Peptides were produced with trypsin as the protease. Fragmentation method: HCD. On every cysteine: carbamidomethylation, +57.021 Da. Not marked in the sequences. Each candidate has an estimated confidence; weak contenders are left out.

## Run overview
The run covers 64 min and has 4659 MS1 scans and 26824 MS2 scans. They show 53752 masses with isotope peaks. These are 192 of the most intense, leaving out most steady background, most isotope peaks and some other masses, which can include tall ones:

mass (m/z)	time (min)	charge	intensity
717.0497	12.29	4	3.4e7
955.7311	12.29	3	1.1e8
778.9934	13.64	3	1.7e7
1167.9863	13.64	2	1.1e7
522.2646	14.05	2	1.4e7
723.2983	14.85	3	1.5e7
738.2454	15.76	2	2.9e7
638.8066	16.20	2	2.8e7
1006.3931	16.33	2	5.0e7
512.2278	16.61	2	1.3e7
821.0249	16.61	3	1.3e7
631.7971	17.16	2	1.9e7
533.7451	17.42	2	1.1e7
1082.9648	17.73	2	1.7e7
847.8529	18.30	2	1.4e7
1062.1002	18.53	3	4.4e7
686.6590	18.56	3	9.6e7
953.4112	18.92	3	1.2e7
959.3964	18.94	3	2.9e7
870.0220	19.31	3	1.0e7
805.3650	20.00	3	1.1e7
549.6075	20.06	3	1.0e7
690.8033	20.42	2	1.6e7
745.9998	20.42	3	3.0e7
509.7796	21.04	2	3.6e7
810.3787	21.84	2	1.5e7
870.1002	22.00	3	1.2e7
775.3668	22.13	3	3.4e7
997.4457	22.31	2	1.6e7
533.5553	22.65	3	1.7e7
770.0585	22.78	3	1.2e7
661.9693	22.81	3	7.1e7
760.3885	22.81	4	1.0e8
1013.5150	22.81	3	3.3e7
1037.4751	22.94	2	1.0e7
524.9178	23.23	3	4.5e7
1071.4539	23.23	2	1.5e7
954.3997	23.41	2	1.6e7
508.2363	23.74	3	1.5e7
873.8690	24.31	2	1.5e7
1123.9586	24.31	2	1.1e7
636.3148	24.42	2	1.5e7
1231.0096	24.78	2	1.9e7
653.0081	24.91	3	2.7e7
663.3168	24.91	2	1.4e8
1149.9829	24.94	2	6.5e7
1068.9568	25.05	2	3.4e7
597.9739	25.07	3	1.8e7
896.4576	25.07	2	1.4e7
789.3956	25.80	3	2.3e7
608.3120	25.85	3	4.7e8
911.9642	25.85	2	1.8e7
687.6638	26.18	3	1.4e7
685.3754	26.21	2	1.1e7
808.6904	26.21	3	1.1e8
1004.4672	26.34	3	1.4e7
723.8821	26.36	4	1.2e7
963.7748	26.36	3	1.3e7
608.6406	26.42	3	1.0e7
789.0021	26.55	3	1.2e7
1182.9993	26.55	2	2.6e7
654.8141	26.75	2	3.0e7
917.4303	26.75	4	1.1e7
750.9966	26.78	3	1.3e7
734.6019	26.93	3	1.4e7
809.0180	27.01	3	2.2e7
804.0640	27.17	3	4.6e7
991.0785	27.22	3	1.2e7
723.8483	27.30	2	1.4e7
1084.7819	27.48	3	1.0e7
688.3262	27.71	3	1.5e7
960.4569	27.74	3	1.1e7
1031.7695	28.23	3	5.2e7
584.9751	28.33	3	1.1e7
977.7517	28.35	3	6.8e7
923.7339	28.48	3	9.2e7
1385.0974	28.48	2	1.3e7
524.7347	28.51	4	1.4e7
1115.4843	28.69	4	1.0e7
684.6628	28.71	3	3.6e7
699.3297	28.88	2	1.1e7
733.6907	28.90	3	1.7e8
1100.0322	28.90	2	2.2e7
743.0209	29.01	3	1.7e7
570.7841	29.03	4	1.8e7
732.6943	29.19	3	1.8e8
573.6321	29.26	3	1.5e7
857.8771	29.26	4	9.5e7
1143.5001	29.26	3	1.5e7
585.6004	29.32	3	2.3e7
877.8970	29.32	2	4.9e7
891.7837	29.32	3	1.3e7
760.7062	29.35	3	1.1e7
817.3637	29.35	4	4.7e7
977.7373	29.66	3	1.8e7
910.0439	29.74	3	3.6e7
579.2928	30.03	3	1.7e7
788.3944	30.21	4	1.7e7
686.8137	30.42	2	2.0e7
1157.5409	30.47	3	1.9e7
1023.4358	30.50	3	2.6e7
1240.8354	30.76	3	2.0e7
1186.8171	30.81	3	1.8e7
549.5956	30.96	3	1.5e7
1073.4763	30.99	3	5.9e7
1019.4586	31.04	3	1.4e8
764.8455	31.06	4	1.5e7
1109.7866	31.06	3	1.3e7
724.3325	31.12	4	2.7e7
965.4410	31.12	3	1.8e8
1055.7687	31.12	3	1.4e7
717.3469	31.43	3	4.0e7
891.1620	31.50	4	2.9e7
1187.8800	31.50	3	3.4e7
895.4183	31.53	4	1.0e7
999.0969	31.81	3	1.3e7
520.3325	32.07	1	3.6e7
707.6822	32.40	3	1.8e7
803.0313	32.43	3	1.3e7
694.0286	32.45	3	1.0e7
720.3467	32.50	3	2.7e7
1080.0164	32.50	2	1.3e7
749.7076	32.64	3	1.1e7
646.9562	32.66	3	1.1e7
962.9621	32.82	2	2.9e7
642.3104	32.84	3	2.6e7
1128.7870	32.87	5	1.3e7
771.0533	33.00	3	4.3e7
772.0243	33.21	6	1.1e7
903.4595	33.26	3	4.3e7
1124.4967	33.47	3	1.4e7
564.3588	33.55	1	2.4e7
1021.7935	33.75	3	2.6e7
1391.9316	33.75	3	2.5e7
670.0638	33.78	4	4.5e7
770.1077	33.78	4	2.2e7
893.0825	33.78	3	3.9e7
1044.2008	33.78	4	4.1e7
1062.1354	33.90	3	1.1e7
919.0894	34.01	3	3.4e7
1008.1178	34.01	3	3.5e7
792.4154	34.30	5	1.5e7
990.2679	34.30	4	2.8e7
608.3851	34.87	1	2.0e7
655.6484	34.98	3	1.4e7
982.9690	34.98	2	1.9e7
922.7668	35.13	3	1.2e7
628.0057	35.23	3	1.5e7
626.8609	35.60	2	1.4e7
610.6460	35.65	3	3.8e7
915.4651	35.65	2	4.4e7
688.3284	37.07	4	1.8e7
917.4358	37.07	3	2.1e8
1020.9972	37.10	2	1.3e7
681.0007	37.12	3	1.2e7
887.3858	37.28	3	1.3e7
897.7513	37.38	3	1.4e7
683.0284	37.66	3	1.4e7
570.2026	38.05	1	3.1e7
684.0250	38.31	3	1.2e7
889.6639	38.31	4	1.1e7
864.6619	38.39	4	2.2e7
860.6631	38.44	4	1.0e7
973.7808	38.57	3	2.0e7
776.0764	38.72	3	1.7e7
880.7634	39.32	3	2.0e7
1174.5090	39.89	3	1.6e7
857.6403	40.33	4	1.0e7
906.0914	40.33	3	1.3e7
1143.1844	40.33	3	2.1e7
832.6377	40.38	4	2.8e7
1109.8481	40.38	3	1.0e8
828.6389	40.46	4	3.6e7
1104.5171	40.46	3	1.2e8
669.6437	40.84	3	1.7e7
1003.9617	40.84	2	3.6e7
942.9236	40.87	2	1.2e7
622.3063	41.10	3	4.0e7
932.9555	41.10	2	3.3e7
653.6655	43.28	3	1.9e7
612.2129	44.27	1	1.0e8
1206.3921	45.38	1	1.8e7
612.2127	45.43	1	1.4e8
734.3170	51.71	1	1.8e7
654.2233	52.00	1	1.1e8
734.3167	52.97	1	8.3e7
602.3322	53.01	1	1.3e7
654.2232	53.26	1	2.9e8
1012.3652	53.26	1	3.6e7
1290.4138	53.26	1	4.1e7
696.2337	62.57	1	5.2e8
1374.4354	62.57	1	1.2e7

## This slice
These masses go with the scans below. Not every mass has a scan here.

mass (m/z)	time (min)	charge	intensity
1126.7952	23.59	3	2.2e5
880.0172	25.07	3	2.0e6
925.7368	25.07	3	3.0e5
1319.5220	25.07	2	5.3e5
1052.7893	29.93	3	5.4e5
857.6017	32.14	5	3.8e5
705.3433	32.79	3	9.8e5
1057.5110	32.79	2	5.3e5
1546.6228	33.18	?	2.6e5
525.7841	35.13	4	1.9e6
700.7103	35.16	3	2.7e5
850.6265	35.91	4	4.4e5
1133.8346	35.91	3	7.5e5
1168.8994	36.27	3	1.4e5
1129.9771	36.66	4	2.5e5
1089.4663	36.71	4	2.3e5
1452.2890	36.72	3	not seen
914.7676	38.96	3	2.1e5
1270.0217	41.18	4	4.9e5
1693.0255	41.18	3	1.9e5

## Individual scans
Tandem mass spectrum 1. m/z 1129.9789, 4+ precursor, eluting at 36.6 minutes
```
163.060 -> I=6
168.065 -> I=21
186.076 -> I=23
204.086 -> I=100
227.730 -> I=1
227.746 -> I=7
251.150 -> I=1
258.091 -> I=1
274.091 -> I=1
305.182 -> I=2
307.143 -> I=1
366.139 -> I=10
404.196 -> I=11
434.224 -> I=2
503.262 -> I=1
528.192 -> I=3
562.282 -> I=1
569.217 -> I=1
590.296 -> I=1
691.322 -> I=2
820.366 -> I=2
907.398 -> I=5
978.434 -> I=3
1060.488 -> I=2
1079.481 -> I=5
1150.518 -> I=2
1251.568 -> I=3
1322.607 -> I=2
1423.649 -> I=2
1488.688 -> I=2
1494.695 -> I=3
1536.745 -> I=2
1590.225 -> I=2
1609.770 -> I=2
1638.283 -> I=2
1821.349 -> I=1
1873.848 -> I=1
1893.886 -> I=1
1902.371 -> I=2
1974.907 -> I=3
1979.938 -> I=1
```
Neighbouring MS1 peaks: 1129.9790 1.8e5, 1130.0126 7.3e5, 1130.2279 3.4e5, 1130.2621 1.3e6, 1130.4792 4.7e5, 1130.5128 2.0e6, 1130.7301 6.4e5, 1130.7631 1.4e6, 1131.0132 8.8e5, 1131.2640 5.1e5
Annotated peaks: none
Ranking: no confident match

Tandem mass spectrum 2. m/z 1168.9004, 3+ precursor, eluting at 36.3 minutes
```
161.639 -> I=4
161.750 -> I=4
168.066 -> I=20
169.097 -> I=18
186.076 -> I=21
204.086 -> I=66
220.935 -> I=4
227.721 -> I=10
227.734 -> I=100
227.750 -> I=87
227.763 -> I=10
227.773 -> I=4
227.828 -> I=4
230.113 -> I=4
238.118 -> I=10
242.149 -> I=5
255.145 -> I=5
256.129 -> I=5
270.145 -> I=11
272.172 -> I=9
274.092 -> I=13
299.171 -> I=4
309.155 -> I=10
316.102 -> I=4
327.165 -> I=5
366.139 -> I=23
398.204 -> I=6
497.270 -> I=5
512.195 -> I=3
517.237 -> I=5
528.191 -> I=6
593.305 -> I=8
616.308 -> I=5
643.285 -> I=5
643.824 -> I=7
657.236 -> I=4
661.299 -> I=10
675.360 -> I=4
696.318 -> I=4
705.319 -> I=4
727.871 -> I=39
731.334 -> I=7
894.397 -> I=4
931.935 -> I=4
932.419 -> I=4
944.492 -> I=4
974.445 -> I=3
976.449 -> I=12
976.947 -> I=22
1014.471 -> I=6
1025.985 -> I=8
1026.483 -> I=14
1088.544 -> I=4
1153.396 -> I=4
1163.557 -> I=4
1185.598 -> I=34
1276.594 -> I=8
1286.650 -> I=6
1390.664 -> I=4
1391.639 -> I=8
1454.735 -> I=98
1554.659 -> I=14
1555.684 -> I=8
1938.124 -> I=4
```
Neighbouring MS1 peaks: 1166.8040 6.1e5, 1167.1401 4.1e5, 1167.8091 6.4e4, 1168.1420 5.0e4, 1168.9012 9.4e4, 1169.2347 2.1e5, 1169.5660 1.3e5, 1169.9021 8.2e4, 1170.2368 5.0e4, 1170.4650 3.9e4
Annotated peaks:
- 272.17: y2 +PR
- 675.36: y5 +FQQ
- 944.49: y8 +PTA
- 1088.54: y10 +SG
- 1185.60: y11 +P
- 593.31: y11++
- 1286.65: y12 +T
- 643.82: y12++
- 1454.74: y14 +PA
- 727.87: y14++
- 242.15: b2 +LQ
- 299.17: b3 +G
- 661.30: b6 +CTT
- 1014.47: b10
- 1276.59: b12 +YV
- 1391.64: b13 +D
- 1554.66: b14 +Y
- 255.15: y2-NH3
- 643.29: b6-H2O
- 230.11: ASA internal
- 238.12: PAS-H2O internal
- 256.13: PAS internal
- 270.15: TPA internal
- 327.17: TPAG internal
- 398.20: PASAA internal
- 497.27: PASAAV internal
- 517.24: PAGQY internal
- 616.31: PAGQYV internal
Ranking:
- LQGCTTPAGQYVDYPASAAVPATPSGPTAFQQPR (confidence 90%)

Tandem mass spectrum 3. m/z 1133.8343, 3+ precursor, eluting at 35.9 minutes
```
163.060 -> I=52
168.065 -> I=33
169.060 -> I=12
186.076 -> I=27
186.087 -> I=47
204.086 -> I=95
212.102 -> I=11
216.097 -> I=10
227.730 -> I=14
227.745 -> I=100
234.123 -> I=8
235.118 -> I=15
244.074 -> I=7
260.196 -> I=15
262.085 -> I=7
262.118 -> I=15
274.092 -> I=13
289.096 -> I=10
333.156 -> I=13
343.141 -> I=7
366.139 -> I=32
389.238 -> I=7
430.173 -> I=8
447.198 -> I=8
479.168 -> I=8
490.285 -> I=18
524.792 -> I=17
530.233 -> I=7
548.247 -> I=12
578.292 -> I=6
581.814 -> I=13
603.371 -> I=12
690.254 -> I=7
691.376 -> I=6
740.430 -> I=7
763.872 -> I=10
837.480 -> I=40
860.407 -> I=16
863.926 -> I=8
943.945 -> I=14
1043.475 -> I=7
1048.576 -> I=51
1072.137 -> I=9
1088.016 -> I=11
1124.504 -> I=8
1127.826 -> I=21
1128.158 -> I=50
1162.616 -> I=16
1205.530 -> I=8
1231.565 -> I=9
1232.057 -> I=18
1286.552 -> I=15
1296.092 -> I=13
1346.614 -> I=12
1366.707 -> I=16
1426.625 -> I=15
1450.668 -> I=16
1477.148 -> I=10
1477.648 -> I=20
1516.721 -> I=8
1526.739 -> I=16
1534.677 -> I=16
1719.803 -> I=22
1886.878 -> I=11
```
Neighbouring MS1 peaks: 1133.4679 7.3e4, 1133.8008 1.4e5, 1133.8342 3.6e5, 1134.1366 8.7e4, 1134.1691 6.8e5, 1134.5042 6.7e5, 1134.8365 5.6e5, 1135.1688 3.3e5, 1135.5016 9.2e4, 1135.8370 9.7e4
Annotated peaks:
- 260.20: y2 +IK
- 389.24: y3 +E
- 490.29: y4 +T
- 603.37: y5 +L
- 740.43: y6 +H
- 837.48: y7 +P
- 1048.58: y9 +PN
- 524.79: y9++
- 1162.62: y10 +N
- 581.81: y10++
- 1366.71: y12 +GF
- 1526.74: y13 +C
- 763.87: y13++
- 863.93: y15++ +SL
- 1886.88: y16 +C
- 943.95: y16++
- 1231.57: y21++
- 1296.09: y22++ +E
- 1346.61: y23++ +T
- 1426.63: y24++ +C
- 1477.15: y25++ +T
- 1072.14: y27+++ +FN
- 186.09: b2 +AN
- 333.16: b3 +F
- 447.20: b4 +N
- 548.25: b5 +T
- 169.06: b2-NH3
- 430.17: b4-NH3
- 530.23: b5-H2O
- 1127.83: precursor-H2O+++
- 1128.16: precursor-NH3+++
- 212.10: NP internal
- 216.10: NT internal
- 234.12: NF-CO internal
- 235.12: PH internal
- 244.07: TC-H2O internal
- 262.09: TC internal
- 262.12: NF internal
- 289.10: CQ internal
- 479.17: CGFN internal
- 578.29: PHLTE internal
- 691.38: PHLTEI internal
- 1232.06: y21++ M+1
- 1477.65: y25++ M+1
Ranking:
- ANFNTCTECQSTVCSLCGFNPNPHLTEIK (confidence 99%)

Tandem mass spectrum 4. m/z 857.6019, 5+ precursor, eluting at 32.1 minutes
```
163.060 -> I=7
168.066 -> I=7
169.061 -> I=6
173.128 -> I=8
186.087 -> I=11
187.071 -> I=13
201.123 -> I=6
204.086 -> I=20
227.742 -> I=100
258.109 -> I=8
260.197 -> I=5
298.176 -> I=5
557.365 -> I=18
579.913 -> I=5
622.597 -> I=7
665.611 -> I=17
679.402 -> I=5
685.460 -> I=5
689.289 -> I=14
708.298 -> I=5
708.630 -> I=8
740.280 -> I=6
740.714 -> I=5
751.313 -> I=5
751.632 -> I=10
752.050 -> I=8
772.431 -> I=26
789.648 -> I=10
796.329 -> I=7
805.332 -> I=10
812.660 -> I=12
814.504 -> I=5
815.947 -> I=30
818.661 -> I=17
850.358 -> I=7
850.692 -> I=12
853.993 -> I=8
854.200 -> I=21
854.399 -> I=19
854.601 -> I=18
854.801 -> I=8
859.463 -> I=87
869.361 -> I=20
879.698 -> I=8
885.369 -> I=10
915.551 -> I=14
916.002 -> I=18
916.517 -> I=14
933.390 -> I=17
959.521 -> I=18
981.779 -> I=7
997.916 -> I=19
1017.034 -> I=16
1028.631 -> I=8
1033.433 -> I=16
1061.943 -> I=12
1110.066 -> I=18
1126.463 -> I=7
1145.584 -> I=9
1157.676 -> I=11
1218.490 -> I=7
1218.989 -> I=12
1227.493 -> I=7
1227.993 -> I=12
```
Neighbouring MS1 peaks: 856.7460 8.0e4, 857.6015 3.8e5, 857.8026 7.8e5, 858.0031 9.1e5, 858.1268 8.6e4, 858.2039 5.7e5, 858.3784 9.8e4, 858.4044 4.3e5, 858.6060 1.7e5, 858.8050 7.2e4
Annotated peaks:
- 260.20: y2 +LK
- 557.37: y5 +PTV
- 685.46: y6 +K
- 814.50: y7 +E
- 915.55: y8 +T
- 1028.63: y9 +L
- 1157.68: y10 +E
- 679.40: y12++ +TV
- 772.43: y14++ +GE
- 815.95: y15++ +S
- 859.46: y16++ +S
- 916.00: y17++ +L
- 959.52: y18++ +S
- 1017.03: y19++ +D
- 1110.07: y21++ +GE
- 1145.58: y22++ +A
- 186.09: b2 +GQ
- 805.33: b14++
- 869.36: b15++ +Q
- 579.91: b15+++
- 933.39: b16++ +Q
- 622.60: b16+++
- 997.92: b17++ +E
- 665.61: b17+++
- 1033.43: b18++ +A
- 689.29: b18+++
- 1061.94: b19++ +G
- 708.30: b19+++
- 1126.46: b20++ +E
- 751.31: b20+++
- 789.65: b21+++ +D
- 1227.49: b22++ +S
- 818.66: b22+++
- 885.37: b24+++ +LS
- 169.06: b2-NH3
- 740.28: b13-NH3++
- 796.33: b14-H2O++
- 1218.49: b22-H2O++
- 1218.99: b22-NH3++
- 853.99: precursor-H2O^5
- 854.20: precursor-NH3^5
- 173.13: SL-CO internal
- 187.07: GE internal
- 201.12: SL internal
- 258.11: QE internal
- 298.18: PTV internal
- 708.63: b19+++ M+1
- 854.40: precursor-NH3^5 M+1
- 854.60: precursor-NH3^5 M+2
- 854.80: precursor-NH3^5 M+3
- 1227.99: b22++ M+1
Ranking:
- GQDNQDSFHHENSLQQEAGEDSLSSGETVELTEKPTVLK (confidence 99%)

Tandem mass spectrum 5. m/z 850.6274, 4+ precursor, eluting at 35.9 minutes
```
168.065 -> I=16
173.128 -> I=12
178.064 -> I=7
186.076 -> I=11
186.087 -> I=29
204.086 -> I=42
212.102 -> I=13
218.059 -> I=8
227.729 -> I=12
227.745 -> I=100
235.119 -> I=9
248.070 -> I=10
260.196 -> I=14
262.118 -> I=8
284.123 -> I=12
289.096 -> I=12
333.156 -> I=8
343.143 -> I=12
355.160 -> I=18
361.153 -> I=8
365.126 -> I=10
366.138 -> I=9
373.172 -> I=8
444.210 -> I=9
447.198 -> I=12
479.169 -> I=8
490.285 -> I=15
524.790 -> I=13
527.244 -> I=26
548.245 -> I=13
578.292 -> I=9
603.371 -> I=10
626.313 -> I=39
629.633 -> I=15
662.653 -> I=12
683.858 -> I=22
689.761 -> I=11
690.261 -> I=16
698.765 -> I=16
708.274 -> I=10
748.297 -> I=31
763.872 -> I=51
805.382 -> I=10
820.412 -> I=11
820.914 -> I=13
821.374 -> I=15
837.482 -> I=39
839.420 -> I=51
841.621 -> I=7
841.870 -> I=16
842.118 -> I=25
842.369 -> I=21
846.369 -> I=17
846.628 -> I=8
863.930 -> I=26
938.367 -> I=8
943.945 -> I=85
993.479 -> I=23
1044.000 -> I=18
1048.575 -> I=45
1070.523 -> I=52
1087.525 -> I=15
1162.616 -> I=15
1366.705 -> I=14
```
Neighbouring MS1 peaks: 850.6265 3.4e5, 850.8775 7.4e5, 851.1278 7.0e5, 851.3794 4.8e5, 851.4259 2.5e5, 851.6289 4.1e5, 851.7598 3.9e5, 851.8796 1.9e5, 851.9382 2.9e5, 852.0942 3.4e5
Same neutral mass as scan 3, in a different charge state and at about the same time. The peaks in common include that scan's y7, y9, y9++, y10, y12, y13++, y15++ and y16++.
Annotated peaks:
- 260.20: y2 +IK
- 490.29: y4 +TE
- 603.37: y5 +L
- 837.48: y7 +PH
- 1048.58: y9 +PN
- 524.79: y9++
- 1162.62: y10 +N
- 1366.71: y12 +GF
- 683.86: y12++
- 763.87: y13++ +C
- 820.41: y14++ +L
- 863.93: y15++ +S
- 943.95: y16++ +C
- 629.63: y16+++
- 993.48: y17++ +V
- 662.65: y17+++
- 1044.00: y18++ +T
- 1087.53: y19++ +S
- 821.37: y21+++ +CQ
- 186.09: b2 +AN
- 333.16: b3 +F
- 447.20: b4 +N
- 548.25: b5 +T
- 708.27: b6 +C
- 938.37: b8 +TE
- 690.26: b6-H2O
- 846.37: precursor-NH3++++
- 212.10: NP internal
- 218.06: CG internal
- 235.12: PH internal
- 248.07: CS internal
- 262.12: NF internal
- 289.10: CQ internal
- 343.14: TVC-H2O internal
- 361.15: TVC internal
- 365.13: CGF internal
- 479.17: CGFN internal
- 578.29: PHLTE internal
- 820.91: y14++ M+1
Ranking:
- ANFNTCTECQSTVCSLCGFNPNPHLTEIK (confidence 99%)

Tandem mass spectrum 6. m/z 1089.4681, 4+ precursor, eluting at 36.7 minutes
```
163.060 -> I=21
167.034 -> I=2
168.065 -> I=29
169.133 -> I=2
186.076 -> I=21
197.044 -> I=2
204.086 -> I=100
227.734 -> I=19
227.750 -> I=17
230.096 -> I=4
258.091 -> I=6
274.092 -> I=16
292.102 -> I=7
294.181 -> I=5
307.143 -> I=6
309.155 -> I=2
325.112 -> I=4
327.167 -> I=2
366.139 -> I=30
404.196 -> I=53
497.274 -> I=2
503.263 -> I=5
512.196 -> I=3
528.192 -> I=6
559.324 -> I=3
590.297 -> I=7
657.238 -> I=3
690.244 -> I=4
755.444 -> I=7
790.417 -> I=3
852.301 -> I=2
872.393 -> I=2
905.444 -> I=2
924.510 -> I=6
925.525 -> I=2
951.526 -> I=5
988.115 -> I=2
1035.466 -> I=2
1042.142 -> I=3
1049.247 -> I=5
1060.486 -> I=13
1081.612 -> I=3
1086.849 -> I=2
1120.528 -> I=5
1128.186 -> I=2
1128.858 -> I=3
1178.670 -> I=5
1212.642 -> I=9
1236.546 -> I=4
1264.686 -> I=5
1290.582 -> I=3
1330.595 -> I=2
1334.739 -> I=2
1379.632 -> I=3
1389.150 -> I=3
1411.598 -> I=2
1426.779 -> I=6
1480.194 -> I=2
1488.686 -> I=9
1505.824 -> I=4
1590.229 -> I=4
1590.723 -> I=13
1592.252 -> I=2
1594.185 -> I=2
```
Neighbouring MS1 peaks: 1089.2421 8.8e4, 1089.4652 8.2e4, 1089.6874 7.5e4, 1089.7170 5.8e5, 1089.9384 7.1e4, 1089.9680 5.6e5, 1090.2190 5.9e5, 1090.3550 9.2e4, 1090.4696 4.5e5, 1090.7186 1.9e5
Annotated peaks:
- 307.14: y2 +CK
- 404.20: y3 +P
- 503.26: y4 +V
- 590.30: y5 +S
- 790.42: y7 +TV
- 905.44: y8 +D
- 1120.53: y10 +SQ
- 872.39: b8
- 1035.47: b9 +Y
- 1236.55: b12 +GSG
- 1379.63: y12-NH3
- 168.07: oxonium HexNAc-2H2O
- 186.08: oxonium HexNAc-H2O
- 204.09: oxonium HexNAc
- 366.14: oxonium HexHexNAc
- 528.19: oxonium Hex2HexNAc
- 1060.49: Y1+++
- 1128.19: Y2+++
- 1488.69: Y0++
- 1590.23: Y1++
- 230.10: PC-CO internal
- 258.09: PC internal
- 1590.72: Y1++ M+1
Ranking:
- NGTSFDIHYGSGSLSGYLSQDTVSVPCK plus an N-glycan near 1378 Da; its composition is open (confidence 90%)

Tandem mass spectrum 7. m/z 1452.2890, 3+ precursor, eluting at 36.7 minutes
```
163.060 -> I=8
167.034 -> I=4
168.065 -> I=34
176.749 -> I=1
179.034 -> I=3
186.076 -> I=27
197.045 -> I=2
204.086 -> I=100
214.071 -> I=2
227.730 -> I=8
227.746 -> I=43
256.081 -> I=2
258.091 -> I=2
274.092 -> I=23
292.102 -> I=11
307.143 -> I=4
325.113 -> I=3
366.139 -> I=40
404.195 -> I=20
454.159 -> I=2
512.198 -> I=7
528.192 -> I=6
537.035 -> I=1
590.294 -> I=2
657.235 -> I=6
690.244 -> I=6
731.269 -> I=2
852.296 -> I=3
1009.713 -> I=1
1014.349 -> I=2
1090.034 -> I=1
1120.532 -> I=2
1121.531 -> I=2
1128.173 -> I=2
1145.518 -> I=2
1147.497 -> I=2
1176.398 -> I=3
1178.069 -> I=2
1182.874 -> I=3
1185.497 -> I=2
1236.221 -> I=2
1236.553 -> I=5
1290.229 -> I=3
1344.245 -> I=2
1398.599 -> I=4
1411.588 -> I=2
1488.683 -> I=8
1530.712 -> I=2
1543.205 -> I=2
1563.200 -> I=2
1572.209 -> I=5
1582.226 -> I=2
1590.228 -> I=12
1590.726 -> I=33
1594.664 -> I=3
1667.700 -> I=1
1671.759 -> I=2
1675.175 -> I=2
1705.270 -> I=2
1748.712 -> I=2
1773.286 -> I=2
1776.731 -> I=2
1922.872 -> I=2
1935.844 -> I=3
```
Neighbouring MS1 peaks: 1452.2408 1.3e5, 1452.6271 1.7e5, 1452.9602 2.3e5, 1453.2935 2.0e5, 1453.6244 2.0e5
Annotated peaks:
- 307.14: y2 +CK
- 404.20: y3 +P
- 590.29: y5 +SV
- 1120.53: y10
- 1121.53: y21++
- 1178.07: y22++ +I
- 168.07: oxonium HexNAc-2H2O
- 186.08: oxonium HexNAc-H2O
- 204.09: oxonium HexNAc
- 366.14: oxonium HexHexNAc
- 528.19: oxonium Hex2HexNAc
- 1128.17: Y2+++
- 1236.22: Y4+++
- 1290.23: Y5+++
- 1488.68: Y0++
- 1590.23: Y1++
- 258.09: PC internal
- 1236.55: Y4+++ M+1
- 1590.73: Y1++ M+1
Ranking:
- NGTSFDIHYGSGSLSGYLSQDTVSVPCK, glycosylated (about 1378 Da of glycan, composition uncertain) (confidence 90%)

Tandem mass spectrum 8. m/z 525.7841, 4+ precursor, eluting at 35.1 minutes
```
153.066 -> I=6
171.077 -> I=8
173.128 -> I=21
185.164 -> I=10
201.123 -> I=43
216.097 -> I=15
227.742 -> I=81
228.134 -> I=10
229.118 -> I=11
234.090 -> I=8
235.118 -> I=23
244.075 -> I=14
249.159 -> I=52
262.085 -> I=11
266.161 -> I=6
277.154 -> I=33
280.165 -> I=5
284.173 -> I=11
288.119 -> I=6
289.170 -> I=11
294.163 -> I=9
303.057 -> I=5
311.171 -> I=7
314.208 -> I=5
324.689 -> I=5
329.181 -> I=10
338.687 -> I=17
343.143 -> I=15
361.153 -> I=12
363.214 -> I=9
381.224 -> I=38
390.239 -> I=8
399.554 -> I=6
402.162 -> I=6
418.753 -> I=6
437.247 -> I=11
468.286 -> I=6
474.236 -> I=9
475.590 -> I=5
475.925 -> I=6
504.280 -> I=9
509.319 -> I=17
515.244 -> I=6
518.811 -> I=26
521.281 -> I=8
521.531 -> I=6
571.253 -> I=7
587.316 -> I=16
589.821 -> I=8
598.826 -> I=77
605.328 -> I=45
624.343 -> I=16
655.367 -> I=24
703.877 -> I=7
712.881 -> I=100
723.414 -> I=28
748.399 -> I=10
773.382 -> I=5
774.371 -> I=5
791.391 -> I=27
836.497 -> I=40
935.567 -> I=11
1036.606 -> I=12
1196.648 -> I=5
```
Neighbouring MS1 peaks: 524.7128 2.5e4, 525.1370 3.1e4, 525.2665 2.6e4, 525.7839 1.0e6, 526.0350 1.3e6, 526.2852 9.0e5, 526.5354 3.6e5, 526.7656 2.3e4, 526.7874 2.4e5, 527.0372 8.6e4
Annotated peaks:
- 284.17: y2 +HK
- 381.22: y3 +P
- 509.32: y4 +K
- 624.34: y5 +D
- 723.41: y6 +V
- 836.50: y7 +I
- 418.75: y7++
- 935.57: y8 +V
- 468.29: y8++
- 1036.61: y9 +T
- 518.81: y9++
- 1196.65: y10 +C
- 598.83: y10++
- 399.55: y10+++
- 655.37: y11++ +I
- 437.25: y11+++
- 712.88: y12++ +D
- 475.59: y12+++
- 748.40: y13++ +A
- 277.15: b2 +YI
- 390.24: b3 +I
- 504.28: b4 +N
- 605.33: b5 +T
- 791.39: b7 +AD
- 266.16: y2-H2O
- 363.21: y3-H2O
- 589.82: y10-H2O++
- 703.88: y12-H2O++
- 587.32: b5-H2O
- 773.38: b7-H2O
- 774.37: b7-NH3
- 249.16: a2
- 521.28: precursor-H2O++++
- 521.53: precursor-NH3++++
- 173.13: TV-CO internal
- 201.12: TV internal
- 216.10: NT internal
- 228.13: IN internal
- 229.12: DI internal
- 234.09: CT-CO internal
- 235.12: PH internal
- 244.08: CT-H2O internal
- 262.09: CT internal
- 288.12: TAD internal
- 311.17: INT-H2O internal
- 314.21: TVI internal
- 329.18: INT internal
- 343.14: CTV-H2O internal
- 361.15: CTV internal
- 402.16: NTAD internal
- 474.24: ICTV internal
- 475.93: y12+++ M+1
Ranking:
- YIINTADICTVIVDKPHK (confidence 99%)

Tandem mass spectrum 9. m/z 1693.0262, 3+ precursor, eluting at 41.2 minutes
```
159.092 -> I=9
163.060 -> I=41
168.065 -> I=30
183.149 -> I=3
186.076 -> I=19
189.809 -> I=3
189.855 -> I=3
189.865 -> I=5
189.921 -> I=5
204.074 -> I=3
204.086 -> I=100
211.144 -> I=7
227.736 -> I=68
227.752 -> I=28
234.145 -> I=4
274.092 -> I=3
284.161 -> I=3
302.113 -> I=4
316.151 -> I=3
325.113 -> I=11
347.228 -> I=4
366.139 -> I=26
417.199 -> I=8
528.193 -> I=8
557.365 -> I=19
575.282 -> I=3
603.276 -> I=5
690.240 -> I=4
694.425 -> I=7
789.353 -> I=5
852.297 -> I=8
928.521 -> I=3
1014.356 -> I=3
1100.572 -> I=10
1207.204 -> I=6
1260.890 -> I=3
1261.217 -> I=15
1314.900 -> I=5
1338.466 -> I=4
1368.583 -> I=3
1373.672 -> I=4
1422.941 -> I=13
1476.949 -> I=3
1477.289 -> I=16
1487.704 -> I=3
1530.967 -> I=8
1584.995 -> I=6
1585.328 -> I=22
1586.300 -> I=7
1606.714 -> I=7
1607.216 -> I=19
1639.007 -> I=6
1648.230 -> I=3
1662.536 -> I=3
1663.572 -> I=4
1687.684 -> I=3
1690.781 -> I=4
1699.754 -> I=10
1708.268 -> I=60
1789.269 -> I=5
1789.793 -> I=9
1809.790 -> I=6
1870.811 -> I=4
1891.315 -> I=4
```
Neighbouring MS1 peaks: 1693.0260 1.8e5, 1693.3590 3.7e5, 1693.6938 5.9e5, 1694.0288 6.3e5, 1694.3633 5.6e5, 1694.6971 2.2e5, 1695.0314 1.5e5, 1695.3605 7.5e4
Annotated peaks:
- 234.15: y2 +SK
- 347.23: y3 +I
- 557.37: y5 +PL
- 694.43: y6 +H
- 928.52: y8 +SF
- 1100.57: y10 +GD
- 1373.67: y13 +GTD
- 1487.70: y14 +N
- 417.20: b4
- 603.28: b5 +W
- 789.35: b6 +W
- 284.16: b3-H2O
- 575.28: a5
- 168.07: oxonium HexNAc-2H2O
- 186.08: oxonium HexNAc-H2O
- 204.09: oxonium HexNAc
- 366.14: oxonium HexHexNAc
- 528.19: oxonium Hex2HexNAc
- 1260.89: Y3+++
- 1314.90: Y4+++
- 1606.71: Y0++
- 1708.27: Y1++
- 1809.79: Y2++
- 183.15: PL-CO internal
- 211.14: PL internal
- 302.11: DW internal
- 316.15: SLD internal
- 159.09: immonium W
- 1607.22: Y0++ M+1
Ranking:
- TSLDWWTTDTCNMIN(HexNAc2Hex9)GTDGDSFHPLISK (confidence 90%)

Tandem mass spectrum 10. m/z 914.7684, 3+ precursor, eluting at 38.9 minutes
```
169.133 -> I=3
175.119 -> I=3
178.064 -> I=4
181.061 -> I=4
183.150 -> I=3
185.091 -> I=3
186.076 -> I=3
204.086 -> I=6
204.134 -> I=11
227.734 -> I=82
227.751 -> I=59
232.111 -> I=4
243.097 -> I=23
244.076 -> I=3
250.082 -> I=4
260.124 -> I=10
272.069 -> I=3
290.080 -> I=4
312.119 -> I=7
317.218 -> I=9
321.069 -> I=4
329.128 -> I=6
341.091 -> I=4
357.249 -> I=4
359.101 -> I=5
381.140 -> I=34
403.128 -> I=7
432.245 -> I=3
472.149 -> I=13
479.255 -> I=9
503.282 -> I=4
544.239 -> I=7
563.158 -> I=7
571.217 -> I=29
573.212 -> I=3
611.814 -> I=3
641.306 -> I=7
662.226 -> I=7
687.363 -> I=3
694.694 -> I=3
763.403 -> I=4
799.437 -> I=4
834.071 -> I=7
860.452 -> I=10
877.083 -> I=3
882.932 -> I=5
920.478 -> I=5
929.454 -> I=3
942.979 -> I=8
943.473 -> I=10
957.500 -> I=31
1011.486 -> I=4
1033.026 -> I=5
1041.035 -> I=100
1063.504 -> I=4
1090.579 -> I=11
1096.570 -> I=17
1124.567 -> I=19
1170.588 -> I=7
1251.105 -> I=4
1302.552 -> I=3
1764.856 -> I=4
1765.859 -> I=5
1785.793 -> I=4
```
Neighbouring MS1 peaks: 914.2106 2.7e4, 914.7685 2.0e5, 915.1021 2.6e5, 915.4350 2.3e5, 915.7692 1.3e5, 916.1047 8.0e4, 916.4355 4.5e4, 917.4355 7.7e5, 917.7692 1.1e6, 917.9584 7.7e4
Annotated peaks:
- 204.13: y2 +GK
- 317.22: y3 +L
- 432.25: y4 +D
- 503.28: y5 +A
- 763.40: y7 +PY
- 860.45: y8 +P
- 957.50: y9 +P
- 479.26: y9++
- 942.98: y16++
- 1041.04: y18++ +PV
- 1090.58: y19++ +V
- 1170.59: y20++ +C
- 834.07: y21+++ +C
- 877.08: y22+++ +E
- 243.10: b2 +(ac)-AE
- 403.13: b3 +C
- 563.16: b4 +C
- 662.23: b5 +V
- 1785.79: b14
- 544.24: PPYAD internal
- 943.47: y16++ M+1
Ranking:
- (ac)-AECCVPVCQRPICIPPPYADLGK (confidence 99%)

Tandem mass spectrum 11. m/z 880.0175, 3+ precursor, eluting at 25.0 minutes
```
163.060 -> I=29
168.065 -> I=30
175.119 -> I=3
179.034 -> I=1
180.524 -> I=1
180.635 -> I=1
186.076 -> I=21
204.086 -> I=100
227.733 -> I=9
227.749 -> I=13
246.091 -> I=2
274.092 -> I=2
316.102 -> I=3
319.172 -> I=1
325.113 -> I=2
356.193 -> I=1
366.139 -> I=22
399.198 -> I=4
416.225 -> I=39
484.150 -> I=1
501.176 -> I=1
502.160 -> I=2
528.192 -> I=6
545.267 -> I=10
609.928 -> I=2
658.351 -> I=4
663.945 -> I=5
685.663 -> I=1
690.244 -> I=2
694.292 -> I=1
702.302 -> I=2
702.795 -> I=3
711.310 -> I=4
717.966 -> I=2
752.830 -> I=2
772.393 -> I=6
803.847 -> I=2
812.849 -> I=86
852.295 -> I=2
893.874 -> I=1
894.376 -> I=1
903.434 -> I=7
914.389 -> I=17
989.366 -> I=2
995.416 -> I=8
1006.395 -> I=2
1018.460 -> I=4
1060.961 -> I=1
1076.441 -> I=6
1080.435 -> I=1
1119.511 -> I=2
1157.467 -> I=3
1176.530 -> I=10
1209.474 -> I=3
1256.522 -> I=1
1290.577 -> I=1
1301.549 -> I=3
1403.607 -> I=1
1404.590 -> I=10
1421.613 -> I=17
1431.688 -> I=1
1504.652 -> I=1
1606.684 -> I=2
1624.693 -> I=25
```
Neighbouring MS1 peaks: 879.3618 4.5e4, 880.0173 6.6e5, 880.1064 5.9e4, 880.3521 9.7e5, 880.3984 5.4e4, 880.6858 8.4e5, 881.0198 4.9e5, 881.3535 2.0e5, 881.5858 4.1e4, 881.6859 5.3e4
Annotated peaks:
- 175.12: y1 +R
- 319.17: y3 +GS
- 416.23: y4 +P
- 545.27: y5 +E
- 658.35: y6 +L
- 772.39: y7 +N
- 903.43: y8 +M
- 1018.46: y9 +D
- 1119.51: y10 +T
- 1176.53: y11 +G
- 1290.58: y12 +N
- 246.09: b2 +MN
- 1006.40: b9
- 399.20: y4-NH3
- 501.18: b5-H2O
- 502.16: b5-NH3
- 989.37: b9-NH3
- 168.07: oxonium HexNAc-2H2O
- 186.08: oxonium HexNAc-H2O
- 204.09: oxonium HexNAc
- 366.14: oxonium HexHexNAc
- 528.19: oxonium Hex2HexNAc
- 609.93: Y2+++
- 663.95: Y3+++
- 711.31: Y0++
- 717.97: Y4+++
- 812.85: Y1++
- 914.39: Y2++
- 995.42: Y3++
- 1076.44: Y4++
- 1157.47: Y5++
- 1421.61: Y0
- 1624.69: Y1
Ranking:
- MN(HexNAc2Hex5)GTDMNLEPGSR (confidence 90%)

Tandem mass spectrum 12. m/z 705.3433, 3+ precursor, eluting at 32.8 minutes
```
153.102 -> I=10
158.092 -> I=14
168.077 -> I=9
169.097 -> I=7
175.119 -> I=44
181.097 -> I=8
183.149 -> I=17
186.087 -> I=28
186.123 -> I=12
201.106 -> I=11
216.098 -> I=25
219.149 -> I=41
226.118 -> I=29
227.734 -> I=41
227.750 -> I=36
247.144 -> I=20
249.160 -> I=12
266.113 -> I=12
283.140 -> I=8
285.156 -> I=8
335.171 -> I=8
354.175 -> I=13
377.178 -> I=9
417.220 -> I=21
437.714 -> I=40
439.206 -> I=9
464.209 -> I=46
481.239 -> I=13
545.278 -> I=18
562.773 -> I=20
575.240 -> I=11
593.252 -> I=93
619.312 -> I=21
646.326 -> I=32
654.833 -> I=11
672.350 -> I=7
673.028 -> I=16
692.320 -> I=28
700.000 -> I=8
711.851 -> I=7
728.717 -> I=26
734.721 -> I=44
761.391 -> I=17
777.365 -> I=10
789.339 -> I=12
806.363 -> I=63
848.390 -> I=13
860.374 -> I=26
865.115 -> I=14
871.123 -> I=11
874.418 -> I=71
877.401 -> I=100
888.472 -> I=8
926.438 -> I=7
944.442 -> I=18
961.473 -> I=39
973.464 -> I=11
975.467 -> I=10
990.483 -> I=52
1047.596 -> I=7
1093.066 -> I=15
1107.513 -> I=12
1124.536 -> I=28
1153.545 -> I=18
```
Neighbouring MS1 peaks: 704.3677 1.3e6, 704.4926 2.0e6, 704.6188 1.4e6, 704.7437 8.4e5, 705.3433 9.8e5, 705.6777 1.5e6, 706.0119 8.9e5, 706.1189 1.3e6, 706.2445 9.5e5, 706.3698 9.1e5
Annotated peaks:
- 175.12: y1 +R
- 377.18: y3 +SD
- 464.21: y4 +S
- 593.25: y5 +E
- 692.32: y6 +V
- 806.36: y7 +N
- 877.40: y8 +A
- 439.21: y8++
- 990.48: y9 +I
- 1153.55: y10 +Y
- 247.14: b2 +FV
- 848.39: b8
- 961.47: b9 +L
- 1124.54: b10 +Y
- 158.09: y1-NH3
- 575.24: y5-H2O
- 789.34: y7-NH3
- 860.37: y8-NH3
- 973.46: y9-NH3
- 975.47: y18-NH3++
- 944.44: b9-NH3
- 1107.51: b10-NH3
- 219.15: a2
- 186.09: AN internal
- 216.10: SQ internal
- 285.16: GNL internal
Ranking:
- FVSQTNGNLYIANVESSDR (confidence 99%)

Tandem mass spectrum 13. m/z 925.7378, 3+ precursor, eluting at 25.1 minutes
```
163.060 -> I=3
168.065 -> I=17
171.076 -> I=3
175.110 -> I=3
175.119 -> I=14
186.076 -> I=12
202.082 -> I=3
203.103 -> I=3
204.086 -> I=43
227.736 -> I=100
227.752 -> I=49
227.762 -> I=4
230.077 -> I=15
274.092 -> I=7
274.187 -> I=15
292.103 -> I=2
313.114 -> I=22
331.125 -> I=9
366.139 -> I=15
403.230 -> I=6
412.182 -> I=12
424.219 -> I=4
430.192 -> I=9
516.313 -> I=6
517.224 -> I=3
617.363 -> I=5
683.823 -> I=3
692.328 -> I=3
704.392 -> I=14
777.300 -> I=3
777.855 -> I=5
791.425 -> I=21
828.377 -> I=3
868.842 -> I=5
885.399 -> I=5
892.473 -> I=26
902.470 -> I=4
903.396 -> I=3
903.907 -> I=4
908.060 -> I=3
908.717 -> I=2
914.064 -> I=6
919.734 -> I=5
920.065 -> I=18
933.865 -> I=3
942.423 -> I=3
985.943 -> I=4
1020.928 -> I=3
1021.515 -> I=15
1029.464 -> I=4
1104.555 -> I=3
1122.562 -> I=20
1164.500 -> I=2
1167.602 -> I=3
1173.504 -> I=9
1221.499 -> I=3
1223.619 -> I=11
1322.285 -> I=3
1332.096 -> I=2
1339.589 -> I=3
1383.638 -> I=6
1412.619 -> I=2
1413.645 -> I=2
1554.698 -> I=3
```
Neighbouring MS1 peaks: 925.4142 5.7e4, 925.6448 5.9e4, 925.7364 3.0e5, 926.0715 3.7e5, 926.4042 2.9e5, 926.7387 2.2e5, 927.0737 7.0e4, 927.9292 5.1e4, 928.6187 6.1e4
Annotated peaks:
- 175.12: y1 +R
- 274.19: y2 +V
- 403.23: y3 +E
- 516.31: y4 +L
- 617.36: y5 +T
- 704.39: y6 +S
- 791.43: y7 +S
- 892.47: y8 +T
- 1021.52: y9 +E
- 1122.56: y10 +T
- 1223.62: y11 +T
- 1383.64: y12 +C
- 692.33: y12++
- 1554.70: y14 +GN
- 777.86: y14++
- 828.38: y15++ +T
- 885.40: y16++ +N
- 942.42: y17++ +N
- 985.94: y18++ +S
- 1029.46: y19++ +S
- 1173.50: y22++ +SSN
- 230.08: b2 +ND
- 331.13: b3 +T
- 430.19: b4 +V
- 517.22: b5 +S
- 1221.50: b12
- 1104.56: y10-H2O
- 1164.50: y22-H2O++
- 313.11: b3-H2O
- 412.18: b4-H2O
- 202.08: a2
- 919.73: precursor-H2O+++
- 920.07: precursor-NH3+++
- 203.10: TT internal
Ranking:
- NDTVSSNSSNNTGNCTTETSSTLEVR (confidence 99%)

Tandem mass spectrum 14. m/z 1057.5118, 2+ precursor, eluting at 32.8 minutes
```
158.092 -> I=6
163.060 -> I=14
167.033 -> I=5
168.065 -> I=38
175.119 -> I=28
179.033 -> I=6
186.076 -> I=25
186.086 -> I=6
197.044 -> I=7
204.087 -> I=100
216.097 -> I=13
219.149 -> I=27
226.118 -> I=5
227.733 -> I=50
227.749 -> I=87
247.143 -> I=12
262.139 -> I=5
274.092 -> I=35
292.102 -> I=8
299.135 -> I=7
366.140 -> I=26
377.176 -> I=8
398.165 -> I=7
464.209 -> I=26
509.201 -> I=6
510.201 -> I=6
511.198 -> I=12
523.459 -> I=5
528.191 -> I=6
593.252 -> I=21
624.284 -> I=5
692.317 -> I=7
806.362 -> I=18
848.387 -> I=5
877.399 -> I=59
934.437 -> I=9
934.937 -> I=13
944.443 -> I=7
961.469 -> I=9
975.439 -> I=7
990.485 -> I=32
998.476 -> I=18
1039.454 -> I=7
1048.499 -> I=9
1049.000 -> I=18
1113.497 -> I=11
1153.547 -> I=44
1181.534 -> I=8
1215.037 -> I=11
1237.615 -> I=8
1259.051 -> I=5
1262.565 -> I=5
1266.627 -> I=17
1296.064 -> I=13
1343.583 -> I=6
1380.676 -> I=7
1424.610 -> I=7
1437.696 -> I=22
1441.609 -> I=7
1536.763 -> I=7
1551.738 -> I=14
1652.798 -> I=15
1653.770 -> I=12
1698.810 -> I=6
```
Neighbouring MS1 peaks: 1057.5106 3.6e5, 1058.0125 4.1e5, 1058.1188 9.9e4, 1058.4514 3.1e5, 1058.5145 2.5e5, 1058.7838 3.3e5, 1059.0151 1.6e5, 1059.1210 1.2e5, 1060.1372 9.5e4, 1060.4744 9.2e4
Same neutral mass as scan 12, in a different charge state and at about the same time. Shared peaks include scan 12's y3, y4, y5, y6, y7, y8, y9 and y10.
Annotated peaks:
- 175.12: y1 +R
- 377.18: y3 +SD
- 464.21: y4 +S
- 593.25: y5 +E
- 692.32: y6 +V
- 806.36: y7 +N
- 877.40: y8 +A
- 990.49: y9 +I
- 1153.55: y10 +Y
- 1266.63: y11 +L
- 1380.68: y12 +N
- 1437.70: y13 +G
- 1551.74: y14 +N
- 1652.80: y15 +T
- 934.44: y17++ +SQ
- 247.14: b2 +FV
- 848.39: b8
- 961.47: b9 +L
- 1237.62: b11 +YI
- 158.09: y1-NH3
- 944.44: b9-NH3
- 219.15: a2
- 1048.50: precursor-H2O++
- 1049.00: precursor-NH3++
- 186.09: AN internal
- 216.10: SQ internal
- 934.94: y17++ M+1
Ranking:
- FVSQTNGNLYIANVESSDR (confidence 99%)

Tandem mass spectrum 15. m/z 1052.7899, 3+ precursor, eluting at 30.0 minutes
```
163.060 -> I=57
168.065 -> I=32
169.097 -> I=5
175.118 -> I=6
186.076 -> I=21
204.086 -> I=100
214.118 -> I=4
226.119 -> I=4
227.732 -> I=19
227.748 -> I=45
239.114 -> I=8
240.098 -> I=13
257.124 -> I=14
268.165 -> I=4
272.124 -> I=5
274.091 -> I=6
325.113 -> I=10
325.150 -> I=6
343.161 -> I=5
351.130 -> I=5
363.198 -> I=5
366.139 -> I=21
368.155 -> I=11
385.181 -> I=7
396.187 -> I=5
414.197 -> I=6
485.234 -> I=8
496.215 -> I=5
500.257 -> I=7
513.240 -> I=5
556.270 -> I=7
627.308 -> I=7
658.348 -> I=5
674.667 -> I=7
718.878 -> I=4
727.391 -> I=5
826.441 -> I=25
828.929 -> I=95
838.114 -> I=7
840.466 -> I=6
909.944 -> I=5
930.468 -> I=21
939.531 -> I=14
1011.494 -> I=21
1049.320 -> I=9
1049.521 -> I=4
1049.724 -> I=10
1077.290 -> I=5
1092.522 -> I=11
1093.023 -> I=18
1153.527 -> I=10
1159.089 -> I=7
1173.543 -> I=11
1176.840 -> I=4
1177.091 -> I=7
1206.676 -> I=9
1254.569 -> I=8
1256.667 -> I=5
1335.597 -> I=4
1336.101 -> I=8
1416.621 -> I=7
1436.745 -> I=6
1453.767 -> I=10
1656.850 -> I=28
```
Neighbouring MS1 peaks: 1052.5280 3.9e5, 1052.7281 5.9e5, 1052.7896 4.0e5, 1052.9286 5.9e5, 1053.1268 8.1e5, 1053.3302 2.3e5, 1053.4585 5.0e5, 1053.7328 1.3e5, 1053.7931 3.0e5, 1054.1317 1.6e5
Annotated peaks:
- 175.12: y1 +R
- 363.20: y3 +ST
- 500.26: y4 +H
- 840.47: y7 +NLI
- 939.53: y8 +V
- 168.07: oxonium HexNAc-2H2O
- 186.08: oxonium HexNAc-H2O
- 204.09: oxonium HexNAc
- 366.14: oxonium HexHexNAc
- 674.67: Y3+++
- 727.39: Y0++
- 828.93: Y1++
- 930.47: Y2++
- 1011.49: Y3++
- 1092.52: Y4++
- 1173.54: Y5++
- 1453.77: Y0
- 1656.85: Y1
- 214.12: VN internal
- 1093.02: Y4++ M+1
Ranking:
- GNETIVNLIHSTR plus an N-glycan near 1703 Da; its composition is open (confidence 90%)

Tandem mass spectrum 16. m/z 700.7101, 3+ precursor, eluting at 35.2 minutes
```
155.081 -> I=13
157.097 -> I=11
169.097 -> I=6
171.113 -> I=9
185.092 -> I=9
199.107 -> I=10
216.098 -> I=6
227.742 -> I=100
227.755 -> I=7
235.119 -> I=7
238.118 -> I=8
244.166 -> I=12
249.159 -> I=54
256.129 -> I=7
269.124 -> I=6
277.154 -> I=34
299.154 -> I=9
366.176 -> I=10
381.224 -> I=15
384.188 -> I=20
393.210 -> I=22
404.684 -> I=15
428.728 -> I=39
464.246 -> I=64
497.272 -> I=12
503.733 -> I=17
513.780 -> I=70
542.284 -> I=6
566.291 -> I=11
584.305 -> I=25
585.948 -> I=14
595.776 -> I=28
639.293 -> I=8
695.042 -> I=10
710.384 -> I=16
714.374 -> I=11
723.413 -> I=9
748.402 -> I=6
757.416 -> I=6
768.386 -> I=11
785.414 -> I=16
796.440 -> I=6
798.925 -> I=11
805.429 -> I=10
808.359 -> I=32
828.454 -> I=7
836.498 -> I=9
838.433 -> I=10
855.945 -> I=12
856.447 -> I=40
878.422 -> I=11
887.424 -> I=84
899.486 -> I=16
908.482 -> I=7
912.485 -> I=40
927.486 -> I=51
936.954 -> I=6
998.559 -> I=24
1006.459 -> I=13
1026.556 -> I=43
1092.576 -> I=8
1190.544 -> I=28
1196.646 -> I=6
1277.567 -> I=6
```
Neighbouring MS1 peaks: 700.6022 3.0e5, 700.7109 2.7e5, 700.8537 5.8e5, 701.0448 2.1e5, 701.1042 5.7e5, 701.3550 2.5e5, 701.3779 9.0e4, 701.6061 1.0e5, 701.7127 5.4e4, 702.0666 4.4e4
Same neutral mass as scan 8, at another charge and at about the same time. Shared peaks include that scan's b2, y3, y6, y7, y10 and y13++.
Annotated peaks:
- 381.22: y3 +PHK
- 723.41: y6 +VDK
- 836.50: y7 +I
- 1196.65: y10 +CTV
- 748.40: y13++ +ADI
- 798.93: y14++ +T
- 855.95: y15++ +N
- 912.49: y16++ +I
- 277.15: b2 +YI
- 249.16: a2
Ranking:
- YIINTADICTVIVDKPHK (confidence 90%)

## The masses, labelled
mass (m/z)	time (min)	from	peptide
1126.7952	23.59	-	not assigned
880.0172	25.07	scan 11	MN(HexNAc2Hex5)GTDMNLEPGSR
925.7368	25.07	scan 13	NDTVSSNSSNNTGNCTTETSSTLEVR
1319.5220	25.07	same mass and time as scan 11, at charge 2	MN(HexNAc2Hex5)GTDMNLEPGSR
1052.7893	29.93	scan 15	GNETIVNLIHSTR with an N-glycan of about 1703 Da, composition not settled
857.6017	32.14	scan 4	GQDNQDSFHHENSLQQEAGEDSLSSGETVELTEKPTVLK
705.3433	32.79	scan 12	FVSQTNGNLYIANVESSDR
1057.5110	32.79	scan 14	FVSQTNGNLYIANVESSDR
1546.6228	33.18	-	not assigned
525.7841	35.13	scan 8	YIINTADICTVIVDKPHK
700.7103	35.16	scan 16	YIINTADICTVIVDKPHK
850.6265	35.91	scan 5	ANFNTCTECQSTVCSLCGFNPNPHLTEIK
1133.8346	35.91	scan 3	ANFNTCTECQSTVCSLCGFNPNPHLTEIK
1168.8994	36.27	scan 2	LQGCTTPAGQYVDYPASAAVPATPSGPTAFQQPR
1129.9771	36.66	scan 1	not assigned
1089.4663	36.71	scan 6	NGTSFDIHYGSGSLSGYLSQDTVSVPCK, glycosylated (about 1378 Da of glycan, composition uncertain)
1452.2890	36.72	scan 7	NGTSFDIHYGSGSLSGYLSQDTVSVPCK plus an N-glycan near 1378 Da; its composition is open
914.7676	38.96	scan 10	(ac)-AECCVPVCQRPICIPPPYADLGK
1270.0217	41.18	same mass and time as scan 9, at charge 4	TSLDWWTTDTCNMIN(HexNAc2Hex9)GTDGDSFHPLISK
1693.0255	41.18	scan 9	TSLDWWTTDTCNMIN(HexNAc2Hex9)GTDGDSFHPLISK